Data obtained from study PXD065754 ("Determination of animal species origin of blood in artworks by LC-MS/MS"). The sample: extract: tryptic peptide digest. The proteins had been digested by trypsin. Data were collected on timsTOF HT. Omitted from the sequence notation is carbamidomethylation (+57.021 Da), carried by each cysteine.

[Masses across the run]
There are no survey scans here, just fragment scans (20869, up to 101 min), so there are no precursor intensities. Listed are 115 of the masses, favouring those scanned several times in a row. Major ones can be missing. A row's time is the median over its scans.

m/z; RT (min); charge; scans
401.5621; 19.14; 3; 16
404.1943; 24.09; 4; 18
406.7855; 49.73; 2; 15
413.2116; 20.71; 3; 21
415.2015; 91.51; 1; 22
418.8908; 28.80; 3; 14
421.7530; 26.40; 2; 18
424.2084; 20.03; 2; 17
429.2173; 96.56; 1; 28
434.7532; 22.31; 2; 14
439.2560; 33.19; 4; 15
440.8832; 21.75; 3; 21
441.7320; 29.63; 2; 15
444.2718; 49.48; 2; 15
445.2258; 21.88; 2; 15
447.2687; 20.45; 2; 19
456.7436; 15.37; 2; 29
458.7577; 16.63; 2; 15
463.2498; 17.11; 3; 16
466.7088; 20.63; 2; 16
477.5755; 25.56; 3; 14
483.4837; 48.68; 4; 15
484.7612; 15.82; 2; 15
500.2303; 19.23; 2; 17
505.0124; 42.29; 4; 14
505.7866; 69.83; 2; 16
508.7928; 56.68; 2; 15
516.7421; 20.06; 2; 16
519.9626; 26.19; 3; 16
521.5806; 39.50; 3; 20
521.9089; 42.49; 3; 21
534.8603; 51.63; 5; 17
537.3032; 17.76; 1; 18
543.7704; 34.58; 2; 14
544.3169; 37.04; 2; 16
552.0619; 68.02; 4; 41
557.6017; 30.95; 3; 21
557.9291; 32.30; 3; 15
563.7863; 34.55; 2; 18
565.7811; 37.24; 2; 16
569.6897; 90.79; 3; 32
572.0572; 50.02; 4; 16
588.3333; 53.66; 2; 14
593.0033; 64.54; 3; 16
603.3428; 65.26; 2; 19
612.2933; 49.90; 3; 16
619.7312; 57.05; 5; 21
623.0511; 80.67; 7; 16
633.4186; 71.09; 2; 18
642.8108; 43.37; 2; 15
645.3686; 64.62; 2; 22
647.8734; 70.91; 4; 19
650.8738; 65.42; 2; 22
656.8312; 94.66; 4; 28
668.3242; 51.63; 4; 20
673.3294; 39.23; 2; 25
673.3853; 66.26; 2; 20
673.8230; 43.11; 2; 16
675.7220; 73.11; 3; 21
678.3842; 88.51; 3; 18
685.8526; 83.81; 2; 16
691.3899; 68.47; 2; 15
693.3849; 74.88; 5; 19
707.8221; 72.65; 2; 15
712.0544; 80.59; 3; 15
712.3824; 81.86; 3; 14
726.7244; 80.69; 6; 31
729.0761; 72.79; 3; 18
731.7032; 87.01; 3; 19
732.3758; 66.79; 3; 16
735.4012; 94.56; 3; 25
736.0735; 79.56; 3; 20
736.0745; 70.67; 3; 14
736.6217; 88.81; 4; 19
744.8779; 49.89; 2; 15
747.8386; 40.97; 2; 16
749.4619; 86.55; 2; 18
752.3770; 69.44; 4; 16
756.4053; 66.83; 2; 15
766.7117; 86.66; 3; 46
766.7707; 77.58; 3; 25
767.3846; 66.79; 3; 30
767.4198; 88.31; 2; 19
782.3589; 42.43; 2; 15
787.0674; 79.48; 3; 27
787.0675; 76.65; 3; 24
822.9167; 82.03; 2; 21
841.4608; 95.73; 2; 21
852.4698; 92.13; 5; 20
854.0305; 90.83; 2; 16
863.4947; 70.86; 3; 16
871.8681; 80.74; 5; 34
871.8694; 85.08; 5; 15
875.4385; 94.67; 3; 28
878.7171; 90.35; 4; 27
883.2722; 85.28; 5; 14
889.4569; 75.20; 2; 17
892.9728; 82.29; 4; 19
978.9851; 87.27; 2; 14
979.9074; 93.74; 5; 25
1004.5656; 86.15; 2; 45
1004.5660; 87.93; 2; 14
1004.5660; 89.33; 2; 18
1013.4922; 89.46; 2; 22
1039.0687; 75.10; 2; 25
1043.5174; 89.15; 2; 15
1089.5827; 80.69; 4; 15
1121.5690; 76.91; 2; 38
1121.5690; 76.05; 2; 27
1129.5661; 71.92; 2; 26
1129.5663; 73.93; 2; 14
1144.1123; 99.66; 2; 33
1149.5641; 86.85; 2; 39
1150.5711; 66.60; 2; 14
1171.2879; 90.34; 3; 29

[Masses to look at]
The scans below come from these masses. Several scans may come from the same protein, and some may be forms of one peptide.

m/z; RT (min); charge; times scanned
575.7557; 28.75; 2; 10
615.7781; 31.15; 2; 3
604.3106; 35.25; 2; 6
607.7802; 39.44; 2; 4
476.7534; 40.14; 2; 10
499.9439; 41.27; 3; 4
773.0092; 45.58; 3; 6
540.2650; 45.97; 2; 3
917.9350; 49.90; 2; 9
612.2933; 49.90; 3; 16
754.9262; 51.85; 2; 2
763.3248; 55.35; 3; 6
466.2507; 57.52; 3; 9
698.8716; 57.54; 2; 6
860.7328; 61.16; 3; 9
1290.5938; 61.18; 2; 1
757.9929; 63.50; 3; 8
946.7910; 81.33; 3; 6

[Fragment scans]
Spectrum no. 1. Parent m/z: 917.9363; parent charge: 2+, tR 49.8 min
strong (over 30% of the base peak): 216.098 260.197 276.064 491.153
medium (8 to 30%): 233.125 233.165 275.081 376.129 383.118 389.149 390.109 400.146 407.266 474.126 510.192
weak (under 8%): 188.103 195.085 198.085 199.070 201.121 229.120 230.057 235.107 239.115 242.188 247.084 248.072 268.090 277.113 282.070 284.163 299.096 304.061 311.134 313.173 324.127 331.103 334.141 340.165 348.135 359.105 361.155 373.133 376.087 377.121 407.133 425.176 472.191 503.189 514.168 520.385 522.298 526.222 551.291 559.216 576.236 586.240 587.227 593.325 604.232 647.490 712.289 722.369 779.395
Proposed sequence: TNCDLLTTHGEADFLK
Posterior probability: 0.99
Next best: none in contention
Fragment assignments:
y(2)+ +LK	260.197
y(3)+ +F	407.266
y(4)+ +D	522.298
y(5)+ +A	593.325
y(6)+ +E	722.369
y(7)+ +G	779.395
b(2)+ +TN	216.098
b(3)+ +C	376.129
b(4)+ +D	491.153
b(5)+ +L	604.232
y(2)-H2O+	242.188
b(2)-H2O+	198.085
b(2)-NH3+	199.070
b(3)-NH3+	359.105
b(4)-NH3+	474.126
b(5)-H2O+	586.240
a(2)+	188.103
a(3)+	348.135
internal DL	229.120
internal TH	239.115
internal NC-CO	247.084
internal CD-CO	248.072
internal NC	275.081
internal CD	276.064
internal ADF	334.141
internal GEAD	373.133
internal CDL	389.149
internal NCD	390.109
internal THGE	425.176
internal NCDL	503.189

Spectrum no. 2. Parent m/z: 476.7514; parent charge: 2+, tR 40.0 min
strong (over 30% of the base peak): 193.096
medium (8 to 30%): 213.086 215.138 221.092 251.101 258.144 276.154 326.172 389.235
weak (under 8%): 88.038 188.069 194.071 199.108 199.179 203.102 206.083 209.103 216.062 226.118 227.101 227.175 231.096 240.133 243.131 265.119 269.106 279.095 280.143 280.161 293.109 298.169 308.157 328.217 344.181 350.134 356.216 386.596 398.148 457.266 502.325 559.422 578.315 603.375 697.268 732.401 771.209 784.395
Proposed sequence: GYETLLEK
Posterior probability: 0.99
Next best: none in contention
Fragment assignments:
y(2)+ +EK	276.154
y(3)+ +L	389.235
y(4)+ +L	502.325
y(5)+ +T	603.375
y(6)+ +E	732.401
b(2)+ +GY	221.092
b(3)+ +E	350.134
y(2)-H2O+	258.144
a(2)+	193.096
internal LL-CO	199.179
internal ET-CO	203.102
internal ET-H2O	213.086
internal TL	215.138
internal LL	227.175
internal ET	231.096
internal LE	243.131
internal ETL-H2O	326.172
internal ETL	344.181
internal LLE	356.216
internal ETLL	457.266

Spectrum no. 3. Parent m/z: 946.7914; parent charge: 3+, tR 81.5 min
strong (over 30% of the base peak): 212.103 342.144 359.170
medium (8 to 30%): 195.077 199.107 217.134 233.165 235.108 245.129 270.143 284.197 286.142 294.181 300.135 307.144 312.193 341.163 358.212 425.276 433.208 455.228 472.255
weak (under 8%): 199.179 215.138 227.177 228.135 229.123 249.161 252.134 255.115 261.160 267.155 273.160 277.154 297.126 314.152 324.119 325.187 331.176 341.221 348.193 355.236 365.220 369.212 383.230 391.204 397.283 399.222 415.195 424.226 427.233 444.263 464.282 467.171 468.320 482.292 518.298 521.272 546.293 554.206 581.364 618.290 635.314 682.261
Proposed sequence: NPFLYAPTILGVAADYEHALQSCCK
Posterior probability: 0.90
Next best: none in contention
Fragment assignments:
y(2)+ +CK	307.144
y(3)+ +C	467.171
y(4)+ +S	554.206
y(5)+ +Q	682.261
b(2)+ +NP	212.103
b(3)+ +F	359.170
b(4)+ +L	472.255
b(5)+ +Y	635.314
b(2)-NH3+	195.077
b(3)-H2O+	341.163
b(3)-NH3+	342.144
b(4)-NH3+	455.228
b(5)-NH3+	618.290
a(3)+	331.176
a(4)+	444.263
internal PT	199.107
internal TI	215.138
internal PF-CO	217.134
internal GVA	228.135
internal FL-CO	233.165
internal YA	235.108
internal PF	245.129
internal LY-CO	249.161
internal APT-H2O	252.134
internal FL	261.160
internal APT	270.143
internal LY	277.154
internal ILG	284.197
internal PTI-H2O	294.181
internal PTI	312.193
internal LYA	348.193
internal PFL	358.212
internal APTI	383.230
internal PTIL	425.276
internal YAPT	433.208
internal PTILG	482.292
internal PFLY	521.272
internal PTILGV	581.364

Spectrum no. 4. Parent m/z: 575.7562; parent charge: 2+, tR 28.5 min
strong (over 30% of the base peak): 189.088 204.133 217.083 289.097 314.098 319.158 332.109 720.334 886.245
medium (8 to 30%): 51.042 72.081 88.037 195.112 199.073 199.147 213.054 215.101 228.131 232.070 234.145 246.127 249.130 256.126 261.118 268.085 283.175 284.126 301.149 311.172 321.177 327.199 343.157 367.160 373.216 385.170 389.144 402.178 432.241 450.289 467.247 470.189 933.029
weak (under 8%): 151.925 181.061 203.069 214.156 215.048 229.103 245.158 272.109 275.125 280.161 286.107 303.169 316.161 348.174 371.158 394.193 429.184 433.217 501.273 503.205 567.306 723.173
Proposed sequence: ESDVGACLDGK
Posterior probability: 0.99
Next best: none in contention
Fragment assignments:
y(2)+ +GK	204.133
y(3)+ +D	319.158
y(4)+ +L	432.241
y(7)+ +GAC	720.334
b(2)+ +ES	217.083
b(3)+ +D	332.109
y(3)-H2O+	301.149
b(2)-H2O+	199.073
b(3)-H2O+	314.098
b(5)-H2O+	470.189
a(2)+	189.088
internal DV	215.101
internal GAC	289.097
internal GACL	402.178
imm. V	72.081

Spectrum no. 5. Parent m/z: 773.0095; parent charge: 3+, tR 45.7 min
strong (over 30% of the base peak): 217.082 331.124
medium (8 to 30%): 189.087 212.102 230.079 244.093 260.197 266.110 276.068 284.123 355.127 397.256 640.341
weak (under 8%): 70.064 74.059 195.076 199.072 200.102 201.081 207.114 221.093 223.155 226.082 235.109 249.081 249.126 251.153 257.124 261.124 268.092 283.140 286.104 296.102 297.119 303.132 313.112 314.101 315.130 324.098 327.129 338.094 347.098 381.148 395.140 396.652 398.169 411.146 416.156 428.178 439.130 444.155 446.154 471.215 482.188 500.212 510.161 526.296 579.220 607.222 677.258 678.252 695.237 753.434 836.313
Proposed sequence: TDNPADCYANAQDQLNEHIK
Posterior probability: 0.90
Next best: none in contention
Fragment assignments:
y(1)++ +K	74.059
y(2)+ +I	260.197
y(3)+ +H	397.256
y(4)+ +E	526.296
y(5)+ +N	640.341
y(6)+ +L	753.434
b(2)+ +TD	217.082
b(3)+ +N	331.124
b(4)+ +P	428.178
b(2)-H2O+	199.072
b(3)-H2O+	313.112
b(3)-NH3+	314.101
b(5)-NH3+	482.188
a(2)+	189.087
a(3)+	303.132
internal AQ	200.102
internal YA-CO	207.114
internal NP	212.102
internal DN	230.079
internal YA	235.109
internal QD	244.093
internal ANA	257.124
internal DC	276.068
internal NPA	283.140
internal PAD	284.123
internal AQD	315.130
internal DNP	327.129
internal CYA	395.140
internal DNPA	398.169
internal DCY	439.130
internal PADC	444.155
internal PADCY	607.222
internal PADCYA	678.252
imm. P	70.064

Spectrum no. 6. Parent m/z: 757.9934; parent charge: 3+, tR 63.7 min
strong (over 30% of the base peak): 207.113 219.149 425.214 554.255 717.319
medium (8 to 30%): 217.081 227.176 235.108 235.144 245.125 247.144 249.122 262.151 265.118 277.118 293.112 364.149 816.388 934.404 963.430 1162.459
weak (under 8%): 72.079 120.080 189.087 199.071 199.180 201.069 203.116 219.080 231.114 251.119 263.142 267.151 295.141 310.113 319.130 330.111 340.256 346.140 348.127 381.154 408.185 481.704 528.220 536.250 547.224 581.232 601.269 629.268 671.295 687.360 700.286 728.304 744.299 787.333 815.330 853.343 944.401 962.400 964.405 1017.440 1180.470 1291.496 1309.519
Proposed sequence: SFEAGHDAFMSEFVYEYSR
Posterior probability: 0.55
Next best: SFEAGHDAFM[+15.9949]AEFVYEYSR (confidence 0.40)
Different peptides fit this precursor.
Fragment assignments under the best match:
y(2)+ +SR	262.151
y(3)+ +Y	425.214
y(4)+ +E	554.255
y(5)+ +Y	717.319
y(6)+ +V	816.388
b(2)+ +SF	235.108
b(3)+ +E	364.149
b(6)+ +AGH	629.268
b(7)+ +D	744.299
b(8)+ +A	815.330
b(9)+ +F	962.400
b(9)++	481.704
b(10)++ +M	547.224
b(11)+ +S	1180.470
b(12)+ +E	1309.519
y(2)-NH3+	245.125
y(3)-NH3+	408.185
y(4)-H2O+	536.250
y(5)-NH3+	700.286
b(3)-H2O+	346.140
b(11)-H2O+	1162.459
b(12)-H2O+	1291.496
a(2)+	207.113
a(6)+	601.269
a(8)+	787.333
a(9)+	934.404
internal SE-CO	189.087
internal SE-H2O	199.071
internal MS-H2O	201.069
internal SE	217.081
internal MS	219.080
internal FV-CO	219.149
internal FV	247.144
internal FE-CO	249.122
internal YE-CO	265.118
internal FE	277.118
internal YE	293.112
internal GHD	310.113
internal AGHD	381.154
imm. V	72.079
imm. F	120.080

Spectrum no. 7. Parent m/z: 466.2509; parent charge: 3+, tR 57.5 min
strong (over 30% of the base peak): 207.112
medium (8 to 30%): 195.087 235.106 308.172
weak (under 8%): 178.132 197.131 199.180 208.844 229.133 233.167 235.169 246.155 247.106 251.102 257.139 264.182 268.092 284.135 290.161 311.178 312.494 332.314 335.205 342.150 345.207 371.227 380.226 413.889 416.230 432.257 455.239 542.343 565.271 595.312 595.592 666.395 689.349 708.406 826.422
Proposed sequence: SFLGHFIYSVAR
Posterior probability: 0.60
Next best: none in contention
Fragment assignments:
y(2)+ +AR	246.155
y(4)+ +SV	432.257
y(5)+ +Y	595.312
y(6)+ +I	708.406
b(2)+ +SF	235.106
b(6)+	689.349
y(2)-NH3+	229.133
a(2)+	207.112
internal GH	195.087
internal YS	251.102
internal LGH	308.172
internal FLGH	455.239

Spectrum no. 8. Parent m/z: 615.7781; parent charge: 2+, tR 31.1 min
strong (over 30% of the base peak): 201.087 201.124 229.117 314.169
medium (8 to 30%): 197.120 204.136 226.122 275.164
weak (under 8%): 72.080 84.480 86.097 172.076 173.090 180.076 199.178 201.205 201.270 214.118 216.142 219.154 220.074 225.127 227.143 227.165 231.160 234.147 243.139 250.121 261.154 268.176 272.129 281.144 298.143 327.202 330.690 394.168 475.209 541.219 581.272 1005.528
Proposed sequence: AELVNYM[+15.9949]CSK
Posterior probability: 0.99
Next best: none in contention
Fragment assignments:
y(2)+ +SK	234.147
y(3)+ +C	394.168
y(4)+ +M[+15.9949]	541.219
b(2)+ +AE	201.087
b(3)+ +L	314.169
a(2)+	173.090
internal LVN	327.202
imm. V	72.080
imm. L/I	86.097

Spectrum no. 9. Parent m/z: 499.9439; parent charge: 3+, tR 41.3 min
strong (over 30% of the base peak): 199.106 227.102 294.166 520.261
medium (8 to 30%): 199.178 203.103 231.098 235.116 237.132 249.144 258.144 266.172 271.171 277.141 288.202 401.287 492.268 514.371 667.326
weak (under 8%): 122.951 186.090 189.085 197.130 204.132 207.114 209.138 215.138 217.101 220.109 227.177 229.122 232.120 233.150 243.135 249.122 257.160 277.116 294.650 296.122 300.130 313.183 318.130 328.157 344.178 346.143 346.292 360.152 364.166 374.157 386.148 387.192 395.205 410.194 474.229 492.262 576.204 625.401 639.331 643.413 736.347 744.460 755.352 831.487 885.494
Proposed sequence: RHPEFSTQ[+0.9840]LILR
Posterior probability: 0.99
Next best: none in contention
Fragment assignments:
y(2)+ +LR	288.202
y(3)+ +I	401.287
y(4)+ +L	514.371
y(5)+ +Q[+0.9840]	643.413
y(6)+ +T	744.460
y(7)+ +S	831.487
b(2)+ +RH	294.166
b(4)+ +PE	520.261
b(5)+ +F	667.326
y(2)-NH3+	271.171
b(2)-NH3+	277.141
b(6)-H2O+	736.347
a(2)+	266.172
a(4)+	492.268
a(5)+	639.331
internal ST	189.085
internal PE-CO	199.106
internal TQ[+0.9840]-CO	203.103
internal Q[+0.9840]L-CO	215.138
internal PE	227.102
internal TQ[+0.9840]	231.098
internal HP	235.116
internal Q[+0.9840]L	243.135
internal EF-CO	249.122
internal EF	277.116
internal STQ[+0.9840]	318.130
internal TQ[+0.9840]L	344.178

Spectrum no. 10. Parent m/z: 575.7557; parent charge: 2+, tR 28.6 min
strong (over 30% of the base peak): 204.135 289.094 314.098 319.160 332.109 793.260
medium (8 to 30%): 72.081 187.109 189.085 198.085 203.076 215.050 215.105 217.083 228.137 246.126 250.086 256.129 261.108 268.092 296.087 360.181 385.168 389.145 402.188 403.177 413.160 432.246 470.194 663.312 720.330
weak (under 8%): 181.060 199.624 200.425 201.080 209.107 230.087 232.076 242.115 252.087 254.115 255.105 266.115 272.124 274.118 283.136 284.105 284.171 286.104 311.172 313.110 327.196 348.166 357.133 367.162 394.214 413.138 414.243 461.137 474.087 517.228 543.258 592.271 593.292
Same precursor as scan 4 and at about the same time. Shared peaks include scan 4's b(2)+, b(3)+, y(2)+, y(3)+, y(4)+ and y(7)+.
Proposed sequence: ESDVGACLDGK
Posterior probability: 0.99
Next best: none in contention
Fragment assignments:
y(2)+ +GK	204.135
y(3)+ +D	319.160
y(4)+ +L	432.246
y(5)+ +C	592.271
y(6)+ +A	663.312
y(7)+ +G	720.330
b(2)+ +ES	217.083
b(3)+ +D	332.109
y(2)-NH3+	187.109
b(3)-H2O+	314.098
b(4)-H2O+	413.160
b(5)-H2O+	470.194
a(2)+	189.085
internal AC	232.076
internal DVG	272.124
internal GAC	289.094
imm. V	72.081

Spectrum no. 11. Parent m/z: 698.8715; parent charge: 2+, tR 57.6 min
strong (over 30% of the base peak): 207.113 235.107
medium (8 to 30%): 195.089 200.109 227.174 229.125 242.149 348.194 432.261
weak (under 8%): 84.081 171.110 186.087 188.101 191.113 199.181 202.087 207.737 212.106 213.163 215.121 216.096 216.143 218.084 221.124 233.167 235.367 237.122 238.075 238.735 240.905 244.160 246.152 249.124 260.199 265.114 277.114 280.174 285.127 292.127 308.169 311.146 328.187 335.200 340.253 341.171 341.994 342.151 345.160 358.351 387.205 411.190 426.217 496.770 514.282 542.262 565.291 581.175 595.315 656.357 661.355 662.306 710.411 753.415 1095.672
Proposed sequence: SFLGHFIYSVAR
Posterior probability: 0.98
Next best: none in contention
Fragment assignments:
y(2)+ +AR	246.152
y(4)+ +SV	432.261
y(5)+ +Y	595.315
y(8)++ +HFI	496.770
b(2)+ +SF	235.107
b(3)+ +L	348.194
b(5)+ +GH	542.262
b(4)-H2O+	387.205
a(2)+	207.113
internal LG	171.110
internal GH	195.089
internal LGH	308.169

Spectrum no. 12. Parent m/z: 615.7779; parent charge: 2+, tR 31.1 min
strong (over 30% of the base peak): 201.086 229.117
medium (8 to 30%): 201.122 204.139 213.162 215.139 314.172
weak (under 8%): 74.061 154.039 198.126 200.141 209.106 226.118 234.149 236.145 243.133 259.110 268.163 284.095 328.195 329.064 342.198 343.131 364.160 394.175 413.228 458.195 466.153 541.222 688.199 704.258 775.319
The same precursor as scan 8 and at about the same time. The peaks in common include scan 8's b(2)+, b(3)+, y(2)+, y(3)+ and y(4)+.
Proposed sequence: AELVNYM[+15.9949]CSK
Posterior probability: 0.99
Next best: none in contention
Fragment assignments:
y(2)+ +SK	234.149
y(3)+ +C	394.175
y(4)+ +M[+15.9949]	541.222
b(2)+ +AE	201.086
b(3)+ +L	314.172

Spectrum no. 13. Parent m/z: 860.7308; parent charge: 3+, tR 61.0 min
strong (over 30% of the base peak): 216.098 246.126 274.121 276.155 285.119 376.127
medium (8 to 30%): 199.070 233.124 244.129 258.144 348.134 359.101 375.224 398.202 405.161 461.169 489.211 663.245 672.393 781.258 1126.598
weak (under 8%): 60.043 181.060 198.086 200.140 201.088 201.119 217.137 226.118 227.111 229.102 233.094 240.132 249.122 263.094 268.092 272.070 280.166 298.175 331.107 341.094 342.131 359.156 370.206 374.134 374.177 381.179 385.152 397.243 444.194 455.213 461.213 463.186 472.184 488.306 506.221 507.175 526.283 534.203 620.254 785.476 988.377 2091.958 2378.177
Proposed sequence: SQCIMEAEFDDKPEDLPSLVEK
Posterior probability: 0.90
Next best: none in contention
Fragment assignments:
y(2)+ +EK	276.155
y(3)+ +V	375.224
y(4)+ +L	488.306
y(6)+ +PS	672.393
y(7)+ +L	785.476
y(10)+ +PED	1126.598
y(18)+	2091.958
b(2)+ +SQ	216.098
b(3)+ +C	376.127
b(4)+ +I	489.211
b(5)+ +M	620.254
y(2)-H2O+	258.144
b(2)-H2O+	198.086
b(2)-NH3+	199.070
b(3)-NH3+	359.101
b(4)-NH3+	472.184
a(1)+	60.043
a(3)+	348.134
internal EA	201.088
internal DK	244.129
internal CI-CO	246.126
internal CI	274.121
internal LPS-H2O	280.166
internal LPS	298.175
internal PED	342.131
internal DDK	359.156
internal IME	374.177
internal PSLV	397.243
internal CIM	405.161
internal PEDL	455.213
internal MEAE	461.169
internal FDDK	506.221
internal EFDD	507.175
internal PSLVE	526.283
internal CIME	534.203

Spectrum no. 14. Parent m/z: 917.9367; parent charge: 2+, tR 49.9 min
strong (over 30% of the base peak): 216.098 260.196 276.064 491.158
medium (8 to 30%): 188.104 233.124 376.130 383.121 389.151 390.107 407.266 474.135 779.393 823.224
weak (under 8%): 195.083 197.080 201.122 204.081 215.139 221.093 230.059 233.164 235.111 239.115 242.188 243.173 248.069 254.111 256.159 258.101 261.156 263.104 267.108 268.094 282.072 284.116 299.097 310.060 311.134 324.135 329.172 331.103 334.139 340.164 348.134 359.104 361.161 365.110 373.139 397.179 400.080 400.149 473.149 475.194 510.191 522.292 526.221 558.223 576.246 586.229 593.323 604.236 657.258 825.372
The same precursor as scan 1 and at about the same time. Shared peaks include that scan's b(3)+, b(4)+, b(5)+, y(2)+, y(3)+, y(4)+, y(5)+ and y(7)+.
Proposed sequence: TNCDLLTTHGEADFLK
Posterior probability: 0.99
Next best: none in contention
Fragment assignments:
y(2)+ +LK	260.196
y(3)+ +F	407.266
y(4)+ +D	522.292
y(5)+ +A	593.323
y(7)+ +GE	779.393
b(2)+ +TN	216.098
b(3)+ +C	376.130
b(4)+ +D	491.158
b(5)+ +L	604.236
y(2)-H2O+	242.188
y(2)-NH3+	243.173
b(3)-NH3+	359.104
b(4)-H2O+	473.149
b(4)-NH3+	474.135
b(5)-H2O+	586.229
a(2)+	188.104
a(3)+	348.134
a(5)+	576.246
internal LT	215.139
internal TH	239.115
internal CD-CO	248.069
internal DF	263.104
internal CD	276.064
internal ADF	334.139
internal TTH	340.164
internal CDL	389.151
internal NCD	390.107
internal TTHG	397.179

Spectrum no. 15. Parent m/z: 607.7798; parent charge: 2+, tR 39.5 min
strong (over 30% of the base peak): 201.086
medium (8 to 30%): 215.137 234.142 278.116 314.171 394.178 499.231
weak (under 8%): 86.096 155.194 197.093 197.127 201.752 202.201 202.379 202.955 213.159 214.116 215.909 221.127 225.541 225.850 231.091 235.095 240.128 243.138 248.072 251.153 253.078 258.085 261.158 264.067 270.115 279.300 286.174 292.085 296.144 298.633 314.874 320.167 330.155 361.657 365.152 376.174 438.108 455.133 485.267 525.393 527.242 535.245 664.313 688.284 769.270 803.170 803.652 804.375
Compared with scan 12, the neutral mass is about 16.00 Da lighter. The peaks in common include that scan's b(2)+, b(3)+, y(2)+ and y(3)+.
Proposed sequence: AELVNYMCSK
Posterior probability: 0.95
Next best: none in contention
Fragment assignments:
y(2)+ +SK	234.142
y(3)+ +C	394.178
y(5)+ +YM	688.284
b(2)+ +AE	201.086
b(3)+ +L	314.171
y(8)-NH3++	499.231
b(7)-NH3+	804.375
a(3)+	286.174
internal LV	213.159
internal CS	248.072
internal NY	278.116
imm. L/I	86.096

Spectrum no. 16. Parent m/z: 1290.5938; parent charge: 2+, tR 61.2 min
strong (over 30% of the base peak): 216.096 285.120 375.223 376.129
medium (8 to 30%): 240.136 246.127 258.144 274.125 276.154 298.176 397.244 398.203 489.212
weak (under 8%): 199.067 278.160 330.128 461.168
The same neutral mass as scan 13, at another charge and at about the same time. Shared peaks include scan 13's b(2)+, b(3)+, b(4)+, y(2)+ and y(3)+.
Proposed sequence: SQCIMEAEFDDKPEDLPSLVEK
Posterior probability: 0.60
Next best: none in contention
Fragment assignments:
y(2)+ +EK	276.154
y(3)+ +V	375.223
b(2)+ +SQ	216.096
b(3)+ +C	376.129
b(4)+ +I	489.212
y(2)-H2O+	258.144
b(2)-NH3+	199.067
internal LPS	298.176
internal EAE	330.128
internal PSLV	397.244
internal MEAE	461.168

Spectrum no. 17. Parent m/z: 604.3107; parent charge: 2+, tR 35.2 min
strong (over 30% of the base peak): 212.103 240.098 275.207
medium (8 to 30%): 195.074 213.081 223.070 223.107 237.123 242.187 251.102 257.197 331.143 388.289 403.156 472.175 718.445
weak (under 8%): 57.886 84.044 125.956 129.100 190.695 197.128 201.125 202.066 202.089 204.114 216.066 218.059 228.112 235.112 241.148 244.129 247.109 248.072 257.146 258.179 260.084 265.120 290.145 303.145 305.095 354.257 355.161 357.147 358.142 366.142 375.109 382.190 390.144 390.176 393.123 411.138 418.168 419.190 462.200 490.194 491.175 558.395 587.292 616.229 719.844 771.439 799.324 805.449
Proposed sequence: [-17.0265]-QQYSCGILKK
Posterior probability: 0.99
Next best: none in contention
Fragment assignments:
y(2)+ +KK	275.207
y(3)+ +L	388.289
y(5)+ +GI	558.395
y(7)+ +SC	805.449
b(2)+ +[-17.0265]-QQ	240.098
b(3)+ +Y	403.156
b(4)+ +S	490.194
y(2)-H2O+	257.197
y(2)-NH3+	258.179
b(2)-NH3+	223.070
b(4)-H2O+	472.175
a(1)+	84.044
a(2)+	212.103
a(4)+	462.200
internal CG	218.059
internal YS-CO	223.107
internal LK	242.187
internal YS	251.102
internal CGI	331.143

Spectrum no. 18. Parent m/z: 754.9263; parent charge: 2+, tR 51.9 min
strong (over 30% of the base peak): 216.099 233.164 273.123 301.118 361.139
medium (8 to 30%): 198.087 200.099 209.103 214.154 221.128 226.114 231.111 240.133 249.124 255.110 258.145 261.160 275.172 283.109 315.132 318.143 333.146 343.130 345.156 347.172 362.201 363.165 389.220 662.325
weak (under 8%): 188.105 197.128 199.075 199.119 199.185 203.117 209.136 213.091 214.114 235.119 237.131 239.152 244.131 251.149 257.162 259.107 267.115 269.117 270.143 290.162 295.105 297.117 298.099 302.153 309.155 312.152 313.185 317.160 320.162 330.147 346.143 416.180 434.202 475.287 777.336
Proposed sequence: IFQADKLAFLSQK
Posterior probability: 0.90
Next best: none in contention
Fragment assignments:
y(2)+ +QK	275.172
y(3)+ +S	362.201
y(4)+ +L	475.287
b(2)+ +IF	261.160
b(3)+ +Q	389.220
y(2)-H2O+	257.162
y(2)-NH3+	258.145
a(2)+	233.164

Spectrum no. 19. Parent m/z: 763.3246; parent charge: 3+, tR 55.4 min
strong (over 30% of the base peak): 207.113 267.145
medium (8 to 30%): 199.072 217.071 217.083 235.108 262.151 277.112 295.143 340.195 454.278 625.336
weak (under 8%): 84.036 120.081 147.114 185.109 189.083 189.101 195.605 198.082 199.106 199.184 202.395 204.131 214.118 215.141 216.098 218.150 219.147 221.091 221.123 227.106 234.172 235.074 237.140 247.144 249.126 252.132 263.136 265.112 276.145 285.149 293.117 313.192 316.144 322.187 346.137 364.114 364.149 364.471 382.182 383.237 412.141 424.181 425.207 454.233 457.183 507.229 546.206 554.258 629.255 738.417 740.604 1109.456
Proposed sequence: SFEAGHDAFM[+15.9949]SEFVYEYSR
Posterior probability: 0.90
Next best: none in contention
Fragment assignments:
y(2)+ +SR	262.151
y(3)+ +Y	425.207
y(4)+ +E	554.258
b(2)+ +SF	235.108
b(3)+ +E	364.149
b(10)+	1109.456
b(3)-H2O+	346.137
b(10)-H2O++	546.206
a(2)+	207.113
imm. F	120.081

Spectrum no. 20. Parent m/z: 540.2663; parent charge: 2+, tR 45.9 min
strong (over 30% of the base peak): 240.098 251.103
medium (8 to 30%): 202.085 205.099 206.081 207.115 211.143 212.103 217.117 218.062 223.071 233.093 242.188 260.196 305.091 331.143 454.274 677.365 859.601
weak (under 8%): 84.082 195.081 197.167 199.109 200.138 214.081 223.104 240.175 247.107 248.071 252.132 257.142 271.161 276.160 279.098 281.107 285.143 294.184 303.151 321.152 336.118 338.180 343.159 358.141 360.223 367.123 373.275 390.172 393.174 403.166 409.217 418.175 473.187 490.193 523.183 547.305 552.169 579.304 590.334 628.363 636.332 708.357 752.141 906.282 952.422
Compared with scan 17, this peptide measures about 128.09 Da lighter. The peaks in common include that scan's b(2)+, b(3)+ and b(4)+. Shifted by that mass: that scan's y(3)+ to 260.196 (y(2)+ here), y(7)+ to 677.365 (y(6)+ here).
Proposed sequence: [-17.0265]-QQYSCGILK
Posterior probability: 0.90
Next best: none in contention
Fragment assignments:
y(2)+ +LK	260.196
y(5)+ +CGI	590.334
y(6)+ +S	677.365
b(2)+ +[-17.0265]-QQ	240.098
b(3)+ +Y	403.166
b(4)+ +S	490.193
y(2)-H2O+	242.188
b(2)-NH3+	223.071
a(2)+	212.103
internal SCG	305.091
internal CGI	331.143
internal SCGI	418.175
imm. K-NH3	84.082

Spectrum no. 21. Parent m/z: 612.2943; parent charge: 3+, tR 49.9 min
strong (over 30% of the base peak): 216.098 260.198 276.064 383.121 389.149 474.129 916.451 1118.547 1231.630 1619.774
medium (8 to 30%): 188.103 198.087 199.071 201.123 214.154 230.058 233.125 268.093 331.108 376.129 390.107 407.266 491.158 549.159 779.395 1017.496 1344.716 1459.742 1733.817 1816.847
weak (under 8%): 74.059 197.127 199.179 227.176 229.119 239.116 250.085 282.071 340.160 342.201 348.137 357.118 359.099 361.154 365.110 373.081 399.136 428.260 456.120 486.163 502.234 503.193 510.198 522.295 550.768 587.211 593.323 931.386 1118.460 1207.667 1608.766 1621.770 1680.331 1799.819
The same neutral mass as scan 14, at another charge and at about the same time. Recurring here: scan 14's b(2)+, b(3)+, b(4)+, y(2)+, y(3)+, y(4)+, y(5)+ and y(7)+.
Proposed sequence: TNCDLLTTHGEADFLK
Posterior probability: 0.99
Next best: none in contention
Fragment assignments:
y(1)++ +K	74.059
y(2)+ +L	260.198
y(3)+ +F	407.266
y(4)+ +D	522.295
y(5)+ +A	593.323
y(7)+ +GE	779.395
y(8)+ +H	916.451
y(9)+ +T	1017.496
y(10)+ +T	1118.547
y(11)+ +L	1231.630
y(12)+ +L	1344.716
y(13)+ +D	1459.742
y(14)+ +C	1619.774
y(15)+ +N	1733.817
b(2)+ +TN	216.098
b(3)+ +C	376.129
b(4)+ +D	491.158
y(10)-H2O++	550.768
b(2)-H2O+	198.087
b(2)-NH3+	199.071
b(3)-NH3+	359.099
b(4)-NH3+	474.129
b(5)-NH3+	587.211
a(2)+	188.103
a(3)+	348.137
internal LL-CO	199.179
internal DL-CO	201.123
internal LL	227.176
internal DL	229.119
internal TH	239.116
internal CD	276.064
internal TTH	340.160
internal DLL	342.201
internal CDL	389.149
internal NCD	390.107
internal CDLL	502.234
internal NCDL	503.193

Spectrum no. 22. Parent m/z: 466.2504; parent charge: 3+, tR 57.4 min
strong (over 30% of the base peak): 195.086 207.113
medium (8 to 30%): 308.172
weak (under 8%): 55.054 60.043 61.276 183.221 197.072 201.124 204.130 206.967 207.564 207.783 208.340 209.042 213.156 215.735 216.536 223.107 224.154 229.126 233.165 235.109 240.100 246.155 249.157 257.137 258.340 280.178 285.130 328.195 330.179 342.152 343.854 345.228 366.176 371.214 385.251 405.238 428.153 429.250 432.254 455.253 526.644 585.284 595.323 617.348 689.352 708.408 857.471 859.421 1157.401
The same neutral mass as scan 11, in a different charge state and at about the same time. The peaks in common include that scan's b(2)+, y(2)+, y(4)+ and y(5)+.
Proposed sequence: SFLGHFIYSVAR
Posterior probability: 0.99
Next best: none in contention
Fragment assignments:
y(2)+ +AR	246.155
y(3)+ +V	345.228
y(4)+ +S	432.254
y(5)+ +Y	595.323
y(6)+ +I	708.408
b(2)+ +SF	235.109
b(6)+	689.352
y(2)-NH3+	229.126
y(3)-NH3+	328.195
b(3)-H2O+	330.179
a(2)+	207.113
internal LGH	308.172

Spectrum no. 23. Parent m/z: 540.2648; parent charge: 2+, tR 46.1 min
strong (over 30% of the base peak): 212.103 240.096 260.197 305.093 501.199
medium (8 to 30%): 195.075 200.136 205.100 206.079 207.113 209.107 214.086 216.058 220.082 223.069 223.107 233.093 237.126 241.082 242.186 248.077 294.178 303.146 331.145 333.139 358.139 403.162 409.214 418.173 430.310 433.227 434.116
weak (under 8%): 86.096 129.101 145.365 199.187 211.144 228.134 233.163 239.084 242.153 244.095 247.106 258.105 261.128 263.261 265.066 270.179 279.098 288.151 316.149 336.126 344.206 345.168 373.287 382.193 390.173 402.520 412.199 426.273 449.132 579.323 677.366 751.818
The same precursor as scan 20 and at about the same time. Recurring here: that scan's b(2)+, b(3)+, y(2)+ and y(6)+.
Proposed sequence: [-17.0265]-QQYSCGILK
Posterior probability: 0.99
Next best: none in contention
Fragment assignments:
y(2)+ +LK	260.197
y(3)+ +I	373.287
y(4)+ +G	430.310
y(6)+ +SC	677.366
b(2)+ +[-17.0265]-QQ	240.096
b(3)+ +Y	403.162
y(1)-H2O+	129.101
y(2)-H2O+	242.186
y(7)-NH3++	412.199
b(2)-NH3+	223.069
a(2)+	212.103
internal SCG	305.093
internal CGI	331.145
imm. L/I	86.096

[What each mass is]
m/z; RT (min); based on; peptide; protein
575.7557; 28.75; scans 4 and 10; ESDVGACLDGK; Albumin (A0A8B9E9I6)
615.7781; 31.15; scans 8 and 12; AELVNYM[+15.9949]CSK; Albumin (A0A8B9E9I6)
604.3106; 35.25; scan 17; [-17.0265]-QQYSCGILKK; Albumin (A0A8B9E9I6)
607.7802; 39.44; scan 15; AELVNYMCSK; Albumin (A0A8B9E9I6)
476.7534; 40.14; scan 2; GYETLLEK; Albumin (A0A8B9E9I6)
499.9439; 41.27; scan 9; RHPEFSTQ[+0.9840]LILR; Albumin (A0A8B9E9I6)
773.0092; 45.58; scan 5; TDNPADCYANAQDQLNEHIK; Albumin (A0A8B9E9I6)
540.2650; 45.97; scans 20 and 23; [-17.0265]-QQYSCGILK; Albumin (A0A8B9E9I6)
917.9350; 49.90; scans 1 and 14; TNCDLLTTHGEADFLK; Albumin (A0A8B9E9I6)
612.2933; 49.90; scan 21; TNCDLLTTHGEADFLK; Albumin (A0A8B9E9I6)
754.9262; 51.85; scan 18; IFQADKLAFLSQK; Albumin (A0A8B9E9I6)
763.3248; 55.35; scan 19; SFEAGHDAFM[+15.9949]SEFVYEYSR; Albumin (A0A8B9E9I6)
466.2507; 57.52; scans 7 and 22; SFLGHFIYSVAR; Albumin (A0A8B9E9I6)
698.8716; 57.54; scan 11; SFLGHFIYSVAR; Albumin (A0A8B9E9I6)
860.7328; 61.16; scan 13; SQCIMEAEFDDKPEDLPSLVEK; Albumin (A0A8B9E9I6)
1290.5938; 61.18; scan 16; SQCIMEAEFDDKPEDLPSLVEK (uncertain); Albumin (A0A8B9E9I6), if the peptide is right
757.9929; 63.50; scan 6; SFEAGHDAFMSEFVYEYSR (uncertain); Albumin (A0A8B9E9I6), if the peptide is right
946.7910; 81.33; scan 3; NPFLYAPTILGVAADYEHALQSCCK; Albumin (A0A8B9E9I6)

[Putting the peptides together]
- Scans 1, 2, 3, 4, 5, 8, 9, 10, 11, 12, 13, 14, 15, 17, 18, 19, 20, 21, 22 and 23: 13 peptides of Albumin (LOC106041911, A0A8B9E9I6). These scans cover residues 161-172, 174-209, 224-233, 238-250, 286-295, 315-336, 346-376, 380-387, 391-410 and 418-433 of its 615 residues. Scans 6, 7 and 16 may belong here too.